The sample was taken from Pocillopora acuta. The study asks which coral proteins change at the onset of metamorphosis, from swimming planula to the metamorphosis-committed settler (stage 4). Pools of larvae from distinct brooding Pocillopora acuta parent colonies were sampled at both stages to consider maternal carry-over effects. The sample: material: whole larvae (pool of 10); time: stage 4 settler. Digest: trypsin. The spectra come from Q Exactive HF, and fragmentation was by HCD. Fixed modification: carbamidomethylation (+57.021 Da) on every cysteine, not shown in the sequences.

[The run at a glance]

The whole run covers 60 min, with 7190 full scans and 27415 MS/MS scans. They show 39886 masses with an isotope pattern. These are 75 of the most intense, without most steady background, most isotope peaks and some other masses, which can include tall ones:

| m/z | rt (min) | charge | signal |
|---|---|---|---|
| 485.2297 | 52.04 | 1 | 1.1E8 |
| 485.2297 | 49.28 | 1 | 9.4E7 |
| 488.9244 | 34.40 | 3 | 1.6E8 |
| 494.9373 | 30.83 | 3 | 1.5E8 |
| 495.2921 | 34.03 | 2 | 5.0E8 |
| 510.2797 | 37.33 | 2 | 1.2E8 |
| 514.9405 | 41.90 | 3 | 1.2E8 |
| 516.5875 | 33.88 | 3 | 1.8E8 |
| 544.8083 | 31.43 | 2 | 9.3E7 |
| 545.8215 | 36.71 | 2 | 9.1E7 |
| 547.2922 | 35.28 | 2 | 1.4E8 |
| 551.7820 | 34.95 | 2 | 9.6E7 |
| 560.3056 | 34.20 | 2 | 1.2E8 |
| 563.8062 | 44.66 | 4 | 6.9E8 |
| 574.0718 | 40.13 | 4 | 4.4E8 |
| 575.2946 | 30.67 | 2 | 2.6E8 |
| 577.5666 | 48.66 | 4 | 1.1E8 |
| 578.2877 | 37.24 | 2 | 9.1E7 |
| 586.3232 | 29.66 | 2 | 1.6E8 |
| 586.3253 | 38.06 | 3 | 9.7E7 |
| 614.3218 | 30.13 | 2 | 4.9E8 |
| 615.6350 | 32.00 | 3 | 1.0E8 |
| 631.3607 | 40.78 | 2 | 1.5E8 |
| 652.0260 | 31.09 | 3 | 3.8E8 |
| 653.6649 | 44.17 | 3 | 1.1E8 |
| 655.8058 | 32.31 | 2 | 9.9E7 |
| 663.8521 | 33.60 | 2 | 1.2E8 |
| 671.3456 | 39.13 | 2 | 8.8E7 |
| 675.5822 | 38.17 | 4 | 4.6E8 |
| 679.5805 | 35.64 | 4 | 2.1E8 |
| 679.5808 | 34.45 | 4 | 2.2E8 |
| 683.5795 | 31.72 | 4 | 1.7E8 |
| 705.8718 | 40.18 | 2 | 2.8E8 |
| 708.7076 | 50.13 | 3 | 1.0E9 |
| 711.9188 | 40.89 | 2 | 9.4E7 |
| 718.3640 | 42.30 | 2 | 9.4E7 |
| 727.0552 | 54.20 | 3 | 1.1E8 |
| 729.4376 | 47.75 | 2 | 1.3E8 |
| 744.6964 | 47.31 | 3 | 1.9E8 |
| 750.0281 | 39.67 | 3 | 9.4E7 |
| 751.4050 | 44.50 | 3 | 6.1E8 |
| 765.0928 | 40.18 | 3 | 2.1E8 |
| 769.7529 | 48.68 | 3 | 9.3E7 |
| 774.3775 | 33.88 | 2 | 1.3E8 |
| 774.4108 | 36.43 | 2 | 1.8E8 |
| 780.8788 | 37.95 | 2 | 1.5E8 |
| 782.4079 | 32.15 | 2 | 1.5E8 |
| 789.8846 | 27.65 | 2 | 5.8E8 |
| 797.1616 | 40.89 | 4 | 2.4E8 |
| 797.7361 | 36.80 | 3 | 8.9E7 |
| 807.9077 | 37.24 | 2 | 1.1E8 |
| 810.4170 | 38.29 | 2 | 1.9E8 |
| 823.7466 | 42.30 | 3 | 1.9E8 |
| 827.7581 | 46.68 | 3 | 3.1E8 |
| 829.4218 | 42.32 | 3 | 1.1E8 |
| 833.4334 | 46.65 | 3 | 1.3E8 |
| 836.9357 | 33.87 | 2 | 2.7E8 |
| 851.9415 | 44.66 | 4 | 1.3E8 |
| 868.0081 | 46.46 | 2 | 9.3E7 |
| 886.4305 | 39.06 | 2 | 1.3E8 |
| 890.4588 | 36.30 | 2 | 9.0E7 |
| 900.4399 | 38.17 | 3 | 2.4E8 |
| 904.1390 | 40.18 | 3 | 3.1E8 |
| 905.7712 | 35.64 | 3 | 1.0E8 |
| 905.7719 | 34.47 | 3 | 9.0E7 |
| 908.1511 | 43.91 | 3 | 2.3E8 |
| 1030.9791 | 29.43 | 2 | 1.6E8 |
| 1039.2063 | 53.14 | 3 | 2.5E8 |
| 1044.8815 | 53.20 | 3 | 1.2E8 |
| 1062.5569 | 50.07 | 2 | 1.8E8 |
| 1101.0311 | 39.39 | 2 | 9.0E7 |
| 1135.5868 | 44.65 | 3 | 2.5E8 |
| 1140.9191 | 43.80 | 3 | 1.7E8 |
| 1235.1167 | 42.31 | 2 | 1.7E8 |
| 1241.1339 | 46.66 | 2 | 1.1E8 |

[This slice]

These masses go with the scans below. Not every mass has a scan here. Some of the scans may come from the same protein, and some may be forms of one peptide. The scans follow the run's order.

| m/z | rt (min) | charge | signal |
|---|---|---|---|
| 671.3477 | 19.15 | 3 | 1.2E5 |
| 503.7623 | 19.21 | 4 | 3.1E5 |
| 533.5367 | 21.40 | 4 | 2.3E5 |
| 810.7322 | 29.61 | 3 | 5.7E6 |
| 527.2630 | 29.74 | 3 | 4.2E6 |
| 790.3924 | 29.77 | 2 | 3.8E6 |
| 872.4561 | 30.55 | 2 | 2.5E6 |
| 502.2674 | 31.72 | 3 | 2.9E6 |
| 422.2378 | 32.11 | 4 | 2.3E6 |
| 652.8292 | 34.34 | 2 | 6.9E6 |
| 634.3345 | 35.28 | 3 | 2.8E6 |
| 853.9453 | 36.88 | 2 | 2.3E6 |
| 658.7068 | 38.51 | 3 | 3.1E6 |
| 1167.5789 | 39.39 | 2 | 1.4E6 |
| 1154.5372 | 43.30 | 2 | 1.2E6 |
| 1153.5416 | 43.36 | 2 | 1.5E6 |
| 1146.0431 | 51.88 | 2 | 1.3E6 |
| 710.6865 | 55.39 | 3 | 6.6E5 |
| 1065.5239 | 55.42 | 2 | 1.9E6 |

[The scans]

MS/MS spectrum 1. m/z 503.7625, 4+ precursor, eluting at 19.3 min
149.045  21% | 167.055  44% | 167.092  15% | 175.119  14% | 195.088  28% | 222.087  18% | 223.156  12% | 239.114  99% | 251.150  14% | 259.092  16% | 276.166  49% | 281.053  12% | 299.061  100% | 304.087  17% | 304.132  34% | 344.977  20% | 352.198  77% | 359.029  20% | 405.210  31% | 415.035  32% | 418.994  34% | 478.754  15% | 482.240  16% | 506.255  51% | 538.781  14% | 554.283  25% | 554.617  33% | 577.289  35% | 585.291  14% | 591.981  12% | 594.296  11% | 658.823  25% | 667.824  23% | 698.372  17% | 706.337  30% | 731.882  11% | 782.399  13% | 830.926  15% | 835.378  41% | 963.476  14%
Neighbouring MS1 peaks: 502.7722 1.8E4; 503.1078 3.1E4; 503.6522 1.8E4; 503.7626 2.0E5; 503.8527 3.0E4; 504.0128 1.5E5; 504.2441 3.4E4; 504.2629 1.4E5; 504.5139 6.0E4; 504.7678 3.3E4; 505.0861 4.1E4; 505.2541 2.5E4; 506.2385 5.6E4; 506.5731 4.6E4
Peak identities: y1 = 175.119 | internal-HL-CO = 223.156 | b2 = 239.114 | internal-HL = 251.150 | internal-EE = 259.092 | y2 = 276.166 | b3 = 352.198 | y3 = 405.210 | y8++ = 482.240 | y4 = 506.255 | y9++ = 538.781 | y14+++ = 554.283 | y14+++ isotope = 554.617 | y5 = 577.289 | internal-PTKEE = 585.291 | y15+++ = 591.981 | y10-H2O++ = 594.296 | y11-H2O++ = 658.823 | y11++ = 667.824 | internal-PTKEEI = 698.372 | y6 = 706.337 | y12++ = 731.882 | y13++ = 782.399 | y14++ = 830.926 | y7 = 835.378 | y8 = 963.476
Match: THLPTKEEIKEEATETR (very strong, 99%)
Protein: Thypedin (PMEA_00033909, A0AAU9XYD0, Pocillopora meandrina)

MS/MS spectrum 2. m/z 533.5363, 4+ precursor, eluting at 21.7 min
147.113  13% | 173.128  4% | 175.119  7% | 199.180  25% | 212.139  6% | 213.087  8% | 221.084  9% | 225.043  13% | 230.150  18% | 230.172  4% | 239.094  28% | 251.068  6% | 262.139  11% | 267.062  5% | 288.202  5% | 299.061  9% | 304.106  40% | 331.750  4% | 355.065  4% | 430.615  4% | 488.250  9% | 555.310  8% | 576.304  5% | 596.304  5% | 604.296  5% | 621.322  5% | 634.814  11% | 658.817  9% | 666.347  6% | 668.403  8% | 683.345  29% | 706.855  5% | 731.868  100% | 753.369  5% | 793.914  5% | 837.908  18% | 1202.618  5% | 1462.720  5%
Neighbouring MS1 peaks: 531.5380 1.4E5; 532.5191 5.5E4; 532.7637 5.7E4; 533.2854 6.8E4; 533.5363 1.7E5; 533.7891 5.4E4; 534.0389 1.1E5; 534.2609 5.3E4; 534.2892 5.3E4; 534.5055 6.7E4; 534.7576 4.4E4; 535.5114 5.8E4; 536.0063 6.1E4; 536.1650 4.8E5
Peak identities: y1 = 147.113 | a2 = 199.180 | internal-TK-H2O = 212.139 | internal-PD = 213.087 | internal-TK = 230.150 | y2 = 262.139 | y12+++ = 488.250 | y10++ = 634.814 | y5 = 666.347 | b6 = 668.403 | y11++ = 683.345 | y12++ = 731.868 | y14++ = 837.908 | y12 = 1462.720
Match: LLTKPDPPGYRPEKFEDK via the M+1 peak (strong, 90%)
Protein: Glutamate dehydrogenase (PMEA_00023870, A0AAU9XI74, Pocillopora meandrina)

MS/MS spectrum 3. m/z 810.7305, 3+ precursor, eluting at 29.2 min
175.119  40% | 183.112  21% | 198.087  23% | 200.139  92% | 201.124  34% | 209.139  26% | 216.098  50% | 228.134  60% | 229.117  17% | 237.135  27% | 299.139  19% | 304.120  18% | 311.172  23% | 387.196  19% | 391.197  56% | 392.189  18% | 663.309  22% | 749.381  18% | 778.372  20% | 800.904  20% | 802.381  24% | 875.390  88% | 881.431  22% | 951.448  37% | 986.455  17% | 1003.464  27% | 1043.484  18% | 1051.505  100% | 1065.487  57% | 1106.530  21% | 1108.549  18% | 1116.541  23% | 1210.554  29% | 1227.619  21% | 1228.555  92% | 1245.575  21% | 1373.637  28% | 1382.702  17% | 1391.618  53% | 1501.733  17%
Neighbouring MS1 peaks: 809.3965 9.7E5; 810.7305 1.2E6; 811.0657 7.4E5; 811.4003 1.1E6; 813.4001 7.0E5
Peak identities: y1 = 175.119 | internal-TV-H2O = 183.112 | b2-H2O = 198.087 | internal-TV = 201.124 | b2 = 216.098 | b3-H2O = 311.172 | y3 = 387.196 | y5 = 663.309 | y13++ = 800.904 | y7 = 875.390 | y18++ = 1051.505 | y9 = 1116.541 | y10-NH3 = 1228.555 | y10 = 1245.575 | y11 = 1373.637 | y12 = 1501.733
Match: NTLPSSETVKQELQPDEFPDR (very strong, 99%)
Protein: Thypedin (PMEA_00033909, A0AAU9XYD0, Pocillopora meandrina)

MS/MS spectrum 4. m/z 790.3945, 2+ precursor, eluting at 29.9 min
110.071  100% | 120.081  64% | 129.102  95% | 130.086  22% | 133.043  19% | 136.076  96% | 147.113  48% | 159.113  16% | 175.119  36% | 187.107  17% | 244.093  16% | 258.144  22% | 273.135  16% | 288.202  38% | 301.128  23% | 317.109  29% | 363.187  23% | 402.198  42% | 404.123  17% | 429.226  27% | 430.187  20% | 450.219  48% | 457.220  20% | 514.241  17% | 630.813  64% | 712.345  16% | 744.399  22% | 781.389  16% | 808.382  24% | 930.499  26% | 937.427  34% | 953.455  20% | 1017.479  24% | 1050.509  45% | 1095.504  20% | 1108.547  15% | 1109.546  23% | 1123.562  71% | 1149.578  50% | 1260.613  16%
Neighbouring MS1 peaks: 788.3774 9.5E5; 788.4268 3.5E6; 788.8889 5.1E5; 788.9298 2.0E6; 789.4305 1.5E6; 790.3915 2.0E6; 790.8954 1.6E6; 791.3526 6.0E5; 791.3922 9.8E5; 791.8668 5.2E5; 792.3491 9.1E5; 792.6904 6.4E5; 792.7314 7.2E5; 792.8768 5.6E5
Peak identities: H immonium = 110.071 | F immonium = 120.081 | a2 = 129.102 | y1-NH3 = 130.086 | Y immonium = 136.076 | y1 = 147.113 | internal-EN = 244.093 | y2-H2O = 258.144 | internal-YH-CO = 273.135 | internal-YH = 301.128 | y3 = 363.187 | a4 = 429.226 | y4 = 450.219 | b4 = 457.220 | b5 = 514.241 | y11++ = 630.813 | y12++ = 712.345 | precursor-H2O++ = 781.389 | y8 = 953.455 | b9 = 1017.479 | y10 = 1123.562 | y11 = 1260.613
Match: GVYHGIENFISSEK (very strong, 99%)
Protein: Glutamate dehydrogenase (PMEA_00023870, A0AAU9XI74, Pocillopora meandrina)

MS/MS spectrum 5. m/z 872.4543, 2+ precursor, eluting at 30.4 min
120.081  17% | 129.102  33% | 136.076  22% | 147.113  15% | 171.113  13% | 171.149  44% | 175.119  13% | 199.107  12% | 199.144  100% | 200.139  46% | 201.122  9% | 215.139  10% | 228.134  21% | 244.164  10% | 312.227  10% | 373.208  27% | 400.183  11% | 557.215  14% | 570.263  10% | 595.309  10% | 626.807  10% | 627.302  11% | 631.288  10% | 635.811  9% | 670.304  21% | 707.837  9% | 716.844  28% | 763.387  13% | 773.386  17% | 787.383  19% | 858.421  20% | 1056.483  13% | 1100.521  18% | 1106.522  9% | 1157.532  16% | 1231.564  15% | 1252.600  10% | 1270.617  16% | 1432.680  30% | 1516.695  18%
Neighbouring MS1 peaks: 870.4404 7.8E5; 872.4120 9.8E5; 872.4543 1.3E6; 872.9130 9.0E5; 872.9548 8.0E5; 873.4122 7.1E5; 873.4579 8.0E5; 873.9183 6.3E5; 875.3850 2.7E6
Peak identities: a2 = 171.149 | b2 = 199.144 | b3 = 312.227 | internal-PTQDDI = 670.304 | y13-H2O++ = 707.837 | y13++ = 716.844 | y7 = 763.387 | y14++ = 773.386 | y10 = 1106.522 | y13 = 1432.680
Match: VVLPTQDDIKEETIGS (strong, 85%); or anything else (very weak, 15%)
Protein: Thypedin (PMEA_00033909, A0AAU9XYD0, Pocillopora meandrina)

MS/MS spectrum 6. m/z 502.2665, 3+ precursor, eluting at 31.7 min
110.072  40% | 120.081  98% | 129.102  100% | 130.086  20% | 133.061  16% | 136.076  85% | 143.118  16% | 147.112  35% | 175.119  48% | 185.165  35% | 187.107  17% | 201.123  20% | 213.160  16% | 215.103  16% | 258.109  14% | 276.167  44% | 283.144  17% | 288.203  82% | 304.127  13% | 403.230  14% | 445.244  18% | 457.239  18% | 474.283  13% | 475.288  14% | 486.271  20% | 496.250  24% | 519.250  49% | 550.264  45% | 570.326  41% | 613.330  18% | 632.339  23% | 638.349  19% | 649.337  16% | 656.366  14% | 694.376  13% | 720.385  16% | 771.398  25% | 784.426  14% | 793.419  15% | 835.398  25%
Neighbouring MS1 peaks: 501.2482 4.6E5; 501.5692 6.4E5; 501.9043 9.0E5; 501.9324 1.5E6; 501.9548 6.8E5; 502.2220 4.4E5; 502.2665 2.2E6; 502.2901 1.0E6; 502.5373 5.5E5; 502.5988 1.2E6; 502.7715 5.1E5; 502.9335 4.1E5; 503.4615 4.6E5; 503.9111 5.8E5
Peak identities: y1 = 175.119 | internal-ADA = 258.109 | y2 = 288.203 | y3 = 403.230 | b5 = 457.239 | y4-CH4SO = 486.271 | precursor-NH3+++ = 496.250 | y4 = 550.264 | b6 = 570.326 | y5 = 649.337 | y7-CH4SO = 771.398 | b8 = 784.426 | y7 = 835.398
Match: AKADAIVDAVM[Oxidation]DIR via the M+1 peak (very strong, 99%)
Protein: GST N-terminal domain-containing protein (pdam_00021222, A0A3M6TQF1, Pocillopora damicornis)

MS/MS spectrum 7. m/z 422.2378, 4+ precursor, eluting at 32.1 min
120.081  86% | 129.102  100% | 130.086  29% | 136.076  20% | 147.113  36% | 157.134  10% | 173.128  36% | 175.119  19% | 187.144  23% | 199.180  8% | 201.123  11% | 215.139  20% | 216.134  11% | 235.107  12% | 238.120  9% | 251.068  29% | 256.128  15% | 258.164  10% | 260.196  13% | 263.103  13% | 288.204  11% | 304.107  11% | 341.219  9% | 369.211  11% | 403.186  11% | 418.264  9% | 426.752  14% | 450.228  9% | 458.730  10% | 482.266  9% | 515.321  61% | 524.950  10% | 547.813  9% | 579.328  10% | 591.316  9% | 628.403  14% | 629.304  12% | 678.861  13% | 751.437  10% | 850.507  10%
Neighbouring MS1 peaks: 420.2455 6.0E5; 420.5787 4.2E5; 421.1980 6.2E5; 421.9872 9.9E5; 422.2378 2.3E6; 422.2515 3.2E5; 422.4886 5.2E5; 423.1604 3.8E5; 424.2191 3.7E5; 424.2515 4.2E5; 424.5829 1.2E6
Peak identities: F immonium = 120.081 | y1-H2O = 129.102 | y1-NH3 = 130.086 | y1 = 147.113 | a2 = 173.128 | b2 = 201.123 | internal-SK = 216.134 | internal-DF-CO = 235.107 | internal-PSA-H2O = 238.120 | internal-PSA = 256.128 | y5++ = 258.164 | y2 = 260.196 | internal-DF = 263.103 | internal-LPSA = 369.211 | y4 = 418.264 | y8++ = 426.752 | y9-H2O++ = 482.266 | y5 = 515.321 | y10++ = 547.813 | b5 = 591.316 | y6 = 628.403 | y12++ = 678.861
Match: LSKDFLESHLPSALK via the M+1 peak (very strong, 99%)
Protein: GST N-terminal domain-containing protein (pdam_00021222, A0A3M6TQF1, Pocillopora damicornis)

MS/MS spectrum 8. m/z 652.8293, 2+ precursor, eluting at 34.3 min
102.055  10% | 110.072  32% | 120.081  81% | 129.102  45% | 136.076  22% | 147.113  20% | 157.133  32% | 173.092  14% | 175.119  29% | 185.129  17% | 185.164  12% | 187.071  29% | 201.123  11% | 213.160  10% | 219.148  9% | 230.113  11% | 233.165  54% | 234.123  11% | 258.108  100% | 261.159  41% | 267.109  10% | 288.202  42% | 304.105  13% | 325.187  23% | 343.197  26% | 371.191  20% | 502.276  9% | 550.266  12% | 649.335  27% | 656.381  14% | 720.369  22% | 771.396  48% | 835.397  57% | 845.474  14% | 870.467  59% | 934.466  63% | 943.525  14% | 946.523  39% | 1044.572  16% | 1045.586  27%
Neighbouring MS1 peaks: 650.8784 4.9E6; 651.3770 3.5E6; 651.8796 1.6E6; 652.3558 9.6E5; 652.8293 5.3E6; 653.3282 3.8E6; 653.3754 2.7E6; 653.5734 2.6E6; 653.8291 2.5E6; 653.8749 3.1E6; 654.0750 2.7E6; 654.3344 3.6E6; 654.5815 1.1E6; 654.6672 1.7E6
Peak identities: y1 = 175.119 | b2 = 187.071 | a3 = 230.113 | b3 = 258.108 | y2 = 288.202 | a4 = 343.197 | b4 = 371.191 | y4 = 550.266 | y5 = 649.335 | y6 = 720.369 | y7-CH4SO = 771.396 | y7 = 835.397 | y8-CH4SO = 870.467 | y8 = 934.466
Match: ADAIVDAVM[Oxidation]DIR (very strong, 99%)
Protein: GST N-terminal domain-containing protein (pdam_00021222, A0A3M6TQF1, Pocillopora damicornis)

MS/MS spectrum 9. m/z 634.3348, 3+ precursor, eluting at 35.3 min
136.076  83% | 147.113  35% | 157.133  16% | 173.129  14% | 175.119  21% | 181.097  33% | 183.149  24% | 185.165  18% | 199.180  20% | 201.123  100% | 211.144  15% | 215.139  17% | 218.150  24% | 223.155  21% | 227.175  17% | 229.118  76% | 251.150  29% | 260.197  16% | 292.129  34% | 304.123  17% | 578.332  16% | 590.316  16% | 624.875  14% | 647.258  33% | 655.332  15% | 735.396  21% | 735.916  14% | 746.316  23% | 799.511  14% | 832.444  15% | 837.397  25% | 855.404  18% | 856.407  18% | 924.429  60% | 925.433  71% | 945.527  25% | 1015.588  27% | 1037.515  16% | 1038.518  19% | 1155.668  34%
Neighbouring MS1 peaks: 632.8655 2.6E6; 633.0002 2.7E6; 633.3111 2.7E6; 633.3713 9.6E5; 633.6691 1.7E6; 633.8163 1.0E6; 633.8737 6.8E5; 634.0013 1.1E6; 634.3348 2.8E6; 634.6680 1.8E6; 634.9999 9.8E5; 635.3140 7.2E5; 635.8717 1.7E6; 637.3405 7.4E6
Peak identities: y1 = 147.113 | y2-NH3 = 201.123 | y2 = 218.150 | y10++ = 578.332 | y5 = 590.316 | b5 = 647.258 | b6 = 746.316 | y7 = 832.444 | y8 = 945.527 | y10 = 1155.668
Match: CPFNQVPILEIKEDAK (strong, 90%)
Protein: GST N-terminal domain-containing protein (pdam_00021222, A0A3M6TQF1, Pocillopora damicornis)

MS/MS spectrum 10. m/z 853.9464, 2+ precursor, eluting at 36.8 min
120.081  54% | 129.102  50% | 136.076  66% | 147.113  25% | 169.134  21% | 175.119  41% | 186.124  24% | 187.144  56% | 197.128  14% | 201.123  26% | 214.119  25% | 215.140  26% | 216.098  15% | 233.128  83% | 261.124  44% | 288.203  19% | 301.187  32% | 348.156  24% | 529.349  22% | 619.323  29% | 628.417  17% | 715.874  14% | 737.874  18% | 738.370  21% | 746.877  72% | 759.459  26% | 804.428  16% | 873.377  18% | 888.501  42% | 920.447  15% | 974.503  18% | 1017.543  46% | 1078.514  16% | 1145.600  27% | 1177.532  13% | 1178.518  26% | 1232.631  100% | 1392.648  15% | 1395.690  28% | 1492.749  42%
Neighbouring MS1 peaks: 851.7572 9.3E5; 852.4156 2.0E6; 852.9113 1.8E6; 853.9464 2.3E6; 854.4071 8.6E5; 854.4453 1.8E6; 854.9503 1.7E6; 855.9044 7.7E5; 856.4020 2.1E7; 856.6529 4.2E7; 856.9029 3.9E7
Peak identities: Y immonium = 136.076 | y1 = 175.119 | a2 = 187.144 | b2-H2O = 197.128 | b2 = 215.140 | internal-SQ = 216.098 | internal-PY-CO = 233.128 | internal-PY = 261.124 | y2 = 288.203 | internal-PYS = 348.156 | y4 = 529.349 | y5 = 628.417 | y12-H2O++ = 737.874 | y12-NH3++ = 738.370 | y12++ = 746.877 | y6 = 759.459 | y7 = 888.501 | y8 = 1017.543 | y9 = 1145.600 | y10 = 1232.631 | y11 = 1395.690 | y12 = 1492.749
Match: TLPYSQEEMVQIIR (very strong, 99%)
Protein: RuvB-like helicase (pdam_00024080, A0A3M6V5J3, Pocillopora damicornis)

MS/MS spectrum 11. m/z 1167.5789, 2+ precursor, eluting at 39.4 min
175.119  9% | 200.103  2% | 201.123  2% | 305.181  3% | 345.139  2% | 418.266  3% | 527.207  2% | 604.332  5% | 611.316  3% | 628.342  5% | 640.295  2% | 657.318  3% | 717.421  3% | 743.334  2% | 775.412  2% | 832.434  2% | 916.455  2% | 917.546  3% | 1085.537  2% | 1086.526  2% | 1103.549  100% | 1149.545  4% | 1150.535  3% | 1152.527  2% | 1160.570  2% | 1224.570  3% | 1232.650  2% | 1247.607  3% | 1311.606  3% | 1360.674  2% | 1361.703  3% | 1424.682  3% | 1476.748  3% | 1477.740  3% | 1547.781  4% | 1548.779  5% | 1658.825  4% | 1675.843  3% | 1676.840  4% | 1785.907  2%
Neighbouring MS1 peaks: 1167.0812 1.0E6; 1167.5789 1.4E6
Peak identities: b2 = 200.103 | y3 = 305.181 | y4 = 418.266 | b5-NH3 = 527.207 | y6 = 604.332 | b6-NH3 = 640.295 | b6 = 657.318 | y7 = 717.421 | y9 = 917.546 | y13 = 1361.703 | y14 = 1476.748 | y14 isotope = 1477.740 | y15 = 1547.781 | y15 isotope = 1548.779 | y16-NH3 = 1658.825 | y16 = 1675.843 | y16 isotope = 1676.840
Match: AQTENIQADDESLSLLGEIGTK via the M+2 peak (strong, 90%)
Protein: RuvB-like helicase (pdam_00024080, A0A3M6V5J3, Pocillopora damicornis)

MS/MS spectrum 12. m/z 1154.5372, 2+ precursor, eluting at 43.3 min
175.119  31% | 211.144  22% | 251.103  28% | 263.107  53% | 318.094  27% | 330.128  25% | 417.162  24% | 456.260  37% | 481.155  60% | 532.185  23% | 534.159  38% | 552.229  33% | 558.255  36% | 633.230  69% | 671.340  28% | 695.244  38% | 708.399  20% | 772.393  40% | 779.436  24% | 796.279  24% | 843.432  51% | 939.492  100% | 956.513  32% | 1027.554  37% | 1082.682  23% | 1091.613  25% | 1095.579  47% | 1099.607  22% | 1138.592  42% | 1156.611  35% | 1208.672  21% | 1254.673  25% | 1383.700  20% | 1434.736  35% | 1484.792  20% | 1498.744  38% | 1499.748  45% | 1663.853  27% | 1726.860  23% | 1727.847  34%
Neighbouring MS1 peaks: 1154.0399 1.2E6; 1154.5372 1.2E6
Peak identities: b2 = 251.103 | internal-SDD = 318.094 | internal-DDV = 330.128 | internal-SDDV = 417.162 | b4 = 481.155 | y4 = 558.255 | y5 = 671.340 | b6 = 695.244 | y6 = 772.393 | y7 = 843.432 | y8-NH3 = 939.492 | y8 = 956.513 | y9 = 1027.554 | y10-CH4SO = 1091.613 | y10-NH3 = 1138.592 | y11 = 1254.673 | y12 = 1383.700 | y13 = 1498.744 | y13 isotope = 1499.748 | y15 = 1726.860
Match: YSDDVDIDEVQALATLM[Oxidation]TYK via the M+2 peak (very strong, 99%)
Protein: Glutamate dehydrogenase (PMEA_00023870, A0AAU9XI74, Pocillopora meandrina)

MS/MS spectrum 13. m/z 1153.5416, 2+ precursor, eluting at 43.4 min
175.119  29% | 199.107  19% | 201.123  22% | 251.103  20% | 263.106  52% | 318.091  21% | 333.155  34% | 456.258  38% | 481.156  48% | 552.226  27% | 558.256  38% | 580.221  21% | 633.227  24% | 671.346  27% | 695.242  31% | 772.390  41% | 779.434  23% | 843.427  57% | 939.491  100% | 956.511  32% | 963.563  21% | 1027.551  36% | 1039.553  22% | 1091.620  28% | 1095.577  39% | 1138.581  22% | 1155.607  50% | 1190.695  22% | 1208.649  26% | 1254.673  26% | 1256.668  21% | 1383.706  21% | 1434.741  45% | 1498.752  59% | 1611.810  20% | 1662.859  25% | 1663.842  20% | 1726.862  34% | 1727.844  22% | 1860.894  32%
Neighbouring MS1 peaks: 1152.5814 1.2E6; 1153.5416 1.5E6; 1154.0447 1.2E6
Peak identities: b2 = 251.103 | internal-SDD = 318.091 | b4 = 481.156 | a5 = 552.226 | y4 = 558.256 | b5 = 580.221 | y5 = 671.346 | b6 = 695.242 | y6 = 772.390 | y7-CH4SO = 779.434 | y7 = 843.427 | y8-NH3 = 939.491 | y8 = 956.511 | y9 = 1027.551 | y10-NH3 = 1138.581 | y10 = 1155.607 | y11 = 1254.673 | y12 = 1383.706 | y13-CH4SO = 1434.741 | y13 = 1498.752 | y14 = 1611.810 | y15-CH4SO = 1662.859 | y15 = 1726.862
Match: YSDDVDIDEVQALATLM[Oxidation]TYK (very strong, 99%)
Protein: Glutamate dehydrogenase (PMEA_00023870, A0AAU9XI74, Pocillopora meandrina)

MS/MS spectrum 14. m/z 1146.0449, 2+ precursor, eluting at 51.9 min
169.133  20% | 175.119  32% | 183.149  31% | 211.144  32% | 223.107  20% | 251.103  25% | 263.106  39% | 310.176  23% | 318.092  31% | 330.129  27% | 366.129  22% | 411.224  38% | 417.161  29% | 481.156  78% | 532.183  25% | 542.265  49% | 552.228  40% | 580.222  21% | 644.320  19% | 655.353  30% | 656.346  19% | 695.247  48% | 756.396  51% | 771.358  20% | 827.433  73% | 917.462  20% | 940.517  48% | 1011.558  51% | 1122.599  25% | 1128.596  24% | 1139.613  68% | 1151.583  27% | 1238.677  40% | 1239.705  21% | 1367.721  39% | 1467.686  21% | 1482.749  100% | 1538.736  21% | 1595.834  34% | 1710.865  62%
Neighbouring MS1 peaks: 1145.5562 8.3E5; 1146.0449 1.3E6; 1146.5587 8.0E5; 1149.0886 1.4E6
Peak identities: a2 = 223.107 | b2 = 251.103 | y2 = 310.176 | internal-SDD = 318.092 | internal-DDV = 330.129 | b3 = 366.129 | y3 = 411.224 | internal-SDDV = 417.161 | b4 = 481.156 | y4 = 542.265 | a5 = 552.228 | b5 = 580.222 | y5 = 655.353 | b6 = 695.247 | y6 = 756.396 | y7 = 827.433 | y8 = 940.517 | y9 = 1011.558 | y10 = 1139.613 | y11 = 1238.677 | y12 = 1367.721 | y13 = 1482.749 | y14 = 1595.834 | y15 = 1710.865
Match: YSDDVDIDEVQALATLMTYK via the M+1 peak (very strong, 99%)
Protein: Glutamate dehydrogenase (PMEA_00023870, A0AAU9XI74, Pocillopora meandrina)

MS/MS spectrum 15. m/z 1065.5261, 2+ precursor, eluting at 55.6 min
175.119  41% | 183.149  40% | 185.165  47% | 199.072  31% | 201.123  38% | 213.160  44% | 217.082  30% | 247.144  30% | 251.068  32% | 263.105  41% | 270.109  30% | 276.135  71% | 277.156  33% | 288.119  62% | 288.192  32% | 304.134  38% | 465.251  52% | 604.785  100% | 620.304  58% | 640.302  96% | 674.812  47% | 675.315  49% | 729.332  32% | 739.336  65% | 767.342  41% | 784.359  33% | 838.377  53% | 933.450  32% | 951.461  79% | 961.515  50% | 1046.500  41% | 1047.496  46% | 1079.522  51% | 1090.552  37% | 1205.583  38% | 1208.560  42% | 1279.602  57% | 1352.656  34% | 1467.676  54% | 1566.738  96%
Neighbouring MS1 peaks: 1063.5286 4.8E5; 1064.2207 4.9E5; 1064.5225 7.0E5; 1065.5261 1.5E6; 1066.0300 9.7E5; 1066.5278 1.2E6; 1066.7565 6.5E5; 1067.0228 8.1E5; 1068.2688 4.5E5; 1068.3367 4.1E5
Peak identities: y1 = 175.119 | b2 = 247.144 | internal-GPD = 270.109 | b4 = 465.251 | y17-H2O++ = 933.450 | y9 = 961.515 | y10 = 1090.552 | y11 = 1205.583 | b11-H2O = 1208.560 | y12 = 1352.656 | y13 = 1467.676 | y14 = 1566.738
Match: VFFAVVDFDEGPDVFSALR (very strong, 99%)
Protein: Magnesium transporter protein 1 (pdam_00021575, A0A3M6TYR0, Pocillopora damicornis)

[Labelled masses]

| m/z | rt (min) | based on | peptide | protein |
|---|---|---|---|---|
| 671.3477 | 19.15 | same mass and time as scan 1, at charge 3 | THLPTKEEIKEEATETR | Thypedin (A0AAU9XYD0) |
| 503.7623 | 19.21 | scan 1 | THLPTKEEIKEEATETR | Thypedin (A0AAU9XYD0) |
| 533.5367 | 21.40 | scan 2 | LLTKPDPPGYRPEKFEDK via the M+1 peak | Glutamate dehydrogenase (A0AAU9XI74) |
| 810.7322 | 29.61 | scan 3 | NTLPSSETVKQELQPDEFPDR | Thypedin (A0AAU9XYD0) |
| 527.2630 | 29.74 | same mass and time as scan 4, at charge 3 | GVYHGIENFISSEK | Glutamate dehydrogenase (A0AAU9XI74) |
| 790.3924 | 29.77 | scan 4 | GVYHGIENFISSEK | Glutamate dehydrogenase (A0AAU9XI74) |
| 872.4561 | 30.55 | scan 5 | VVLPTQDDIKEETIGS | Thypedin (A0AAU9XYD0) |
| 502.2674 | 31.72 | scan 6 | AKADAIVDAVM[Oxidation]DIR via the M+1 peak | GST N-terminal domain-containing protein (A0A3M6TQF1) |
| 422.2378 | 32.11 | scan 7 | LSKDFLESHLPSALK via the M+1 peak | GST N-terminal domain-containing protein (A0A3M6TQF1) |
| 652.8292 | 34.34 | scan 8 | ADAIVDAVM[Oxidation]DIR | GST N-terminal domain-containing protein (A0A3M6TQF1) |
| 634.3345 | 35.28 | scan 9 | CPFNQVPILEIKEDAK | GST N-terminal domain-containing protein (A0A3M6TQF1) |
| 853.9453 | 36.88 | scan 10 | TLPYSQEEMVQIIR | RuvB-like helicase (A0A3M6V5J3) |
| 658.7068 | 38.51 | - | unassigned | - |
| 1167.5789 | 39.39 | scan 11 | AQTENIQADDESLSLLGEIGTK via the M+2 peak | RuvB-like helicase (A0A3M6V5J3) |
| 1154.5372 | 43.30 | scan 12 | YSDDVDIDEVQALATLM[Oxidation]TYK via the M+2 peak | Glutamate dehydrogenase (A0AAU9XI74) |
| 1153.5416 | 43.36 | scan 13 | YSDDVDIDEVQALATLM[Oxidation]TYK | Glutamate dehydrogenase (A0AAU9XI74) |
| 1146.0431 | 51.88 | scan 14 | YSDDVDIDEVQALATLMTYK via the M+1 peak | Glutamate dehydrogenase (A0AAU9XI74) |
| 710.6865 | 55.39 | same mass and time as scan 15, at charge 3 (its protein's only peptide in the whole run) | VFFAVVDFDEGPDVFSALR | Magnesium transporter protein 1 (A0A3M6TYR0) (rests on one peptide) |
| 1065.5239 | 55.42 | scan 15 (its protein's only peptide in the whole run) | VFFAVVDFDEGPDVFSALR | Magnesium transporter protein 1 (A0A3M6TYR0) (rests on one peptide) |

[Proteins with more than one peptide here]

- Scans 1, 3 and 5: 3 peptides of Thypedin (PMEA_00033909, A0AAU9XYD0, Pocillopora meandrina). These scans cover residues 28-48, 300-315 and 457-473 of its 505 residues.
- Scans 2, 4, 12, 13 and 14: 3 peptides of Glutamate dehydrogenase (PMEA_00023870, A0AAU9XI74, Pocillopora meandrina). These scans cover residues 61-78, 132-151 and 255-268 of its 536 residues.
- Scans 6, 7, 8 and 9: 4 peptides of GST N-terminal domain-containing protein (pdam_00021222, A0A3M6TQF1, Pocillopora damicornis). These scans cover residues 51-66, 97-110 and 128-142 of its 210 residues.
- Scans 10 and 11: 2 peptides of RuvB-like helicase (pdam_00024080, A0A3M6V5J3, Pocillopora damicornis). These scans cover residues 258-271 and 274-295 of its 351 residues.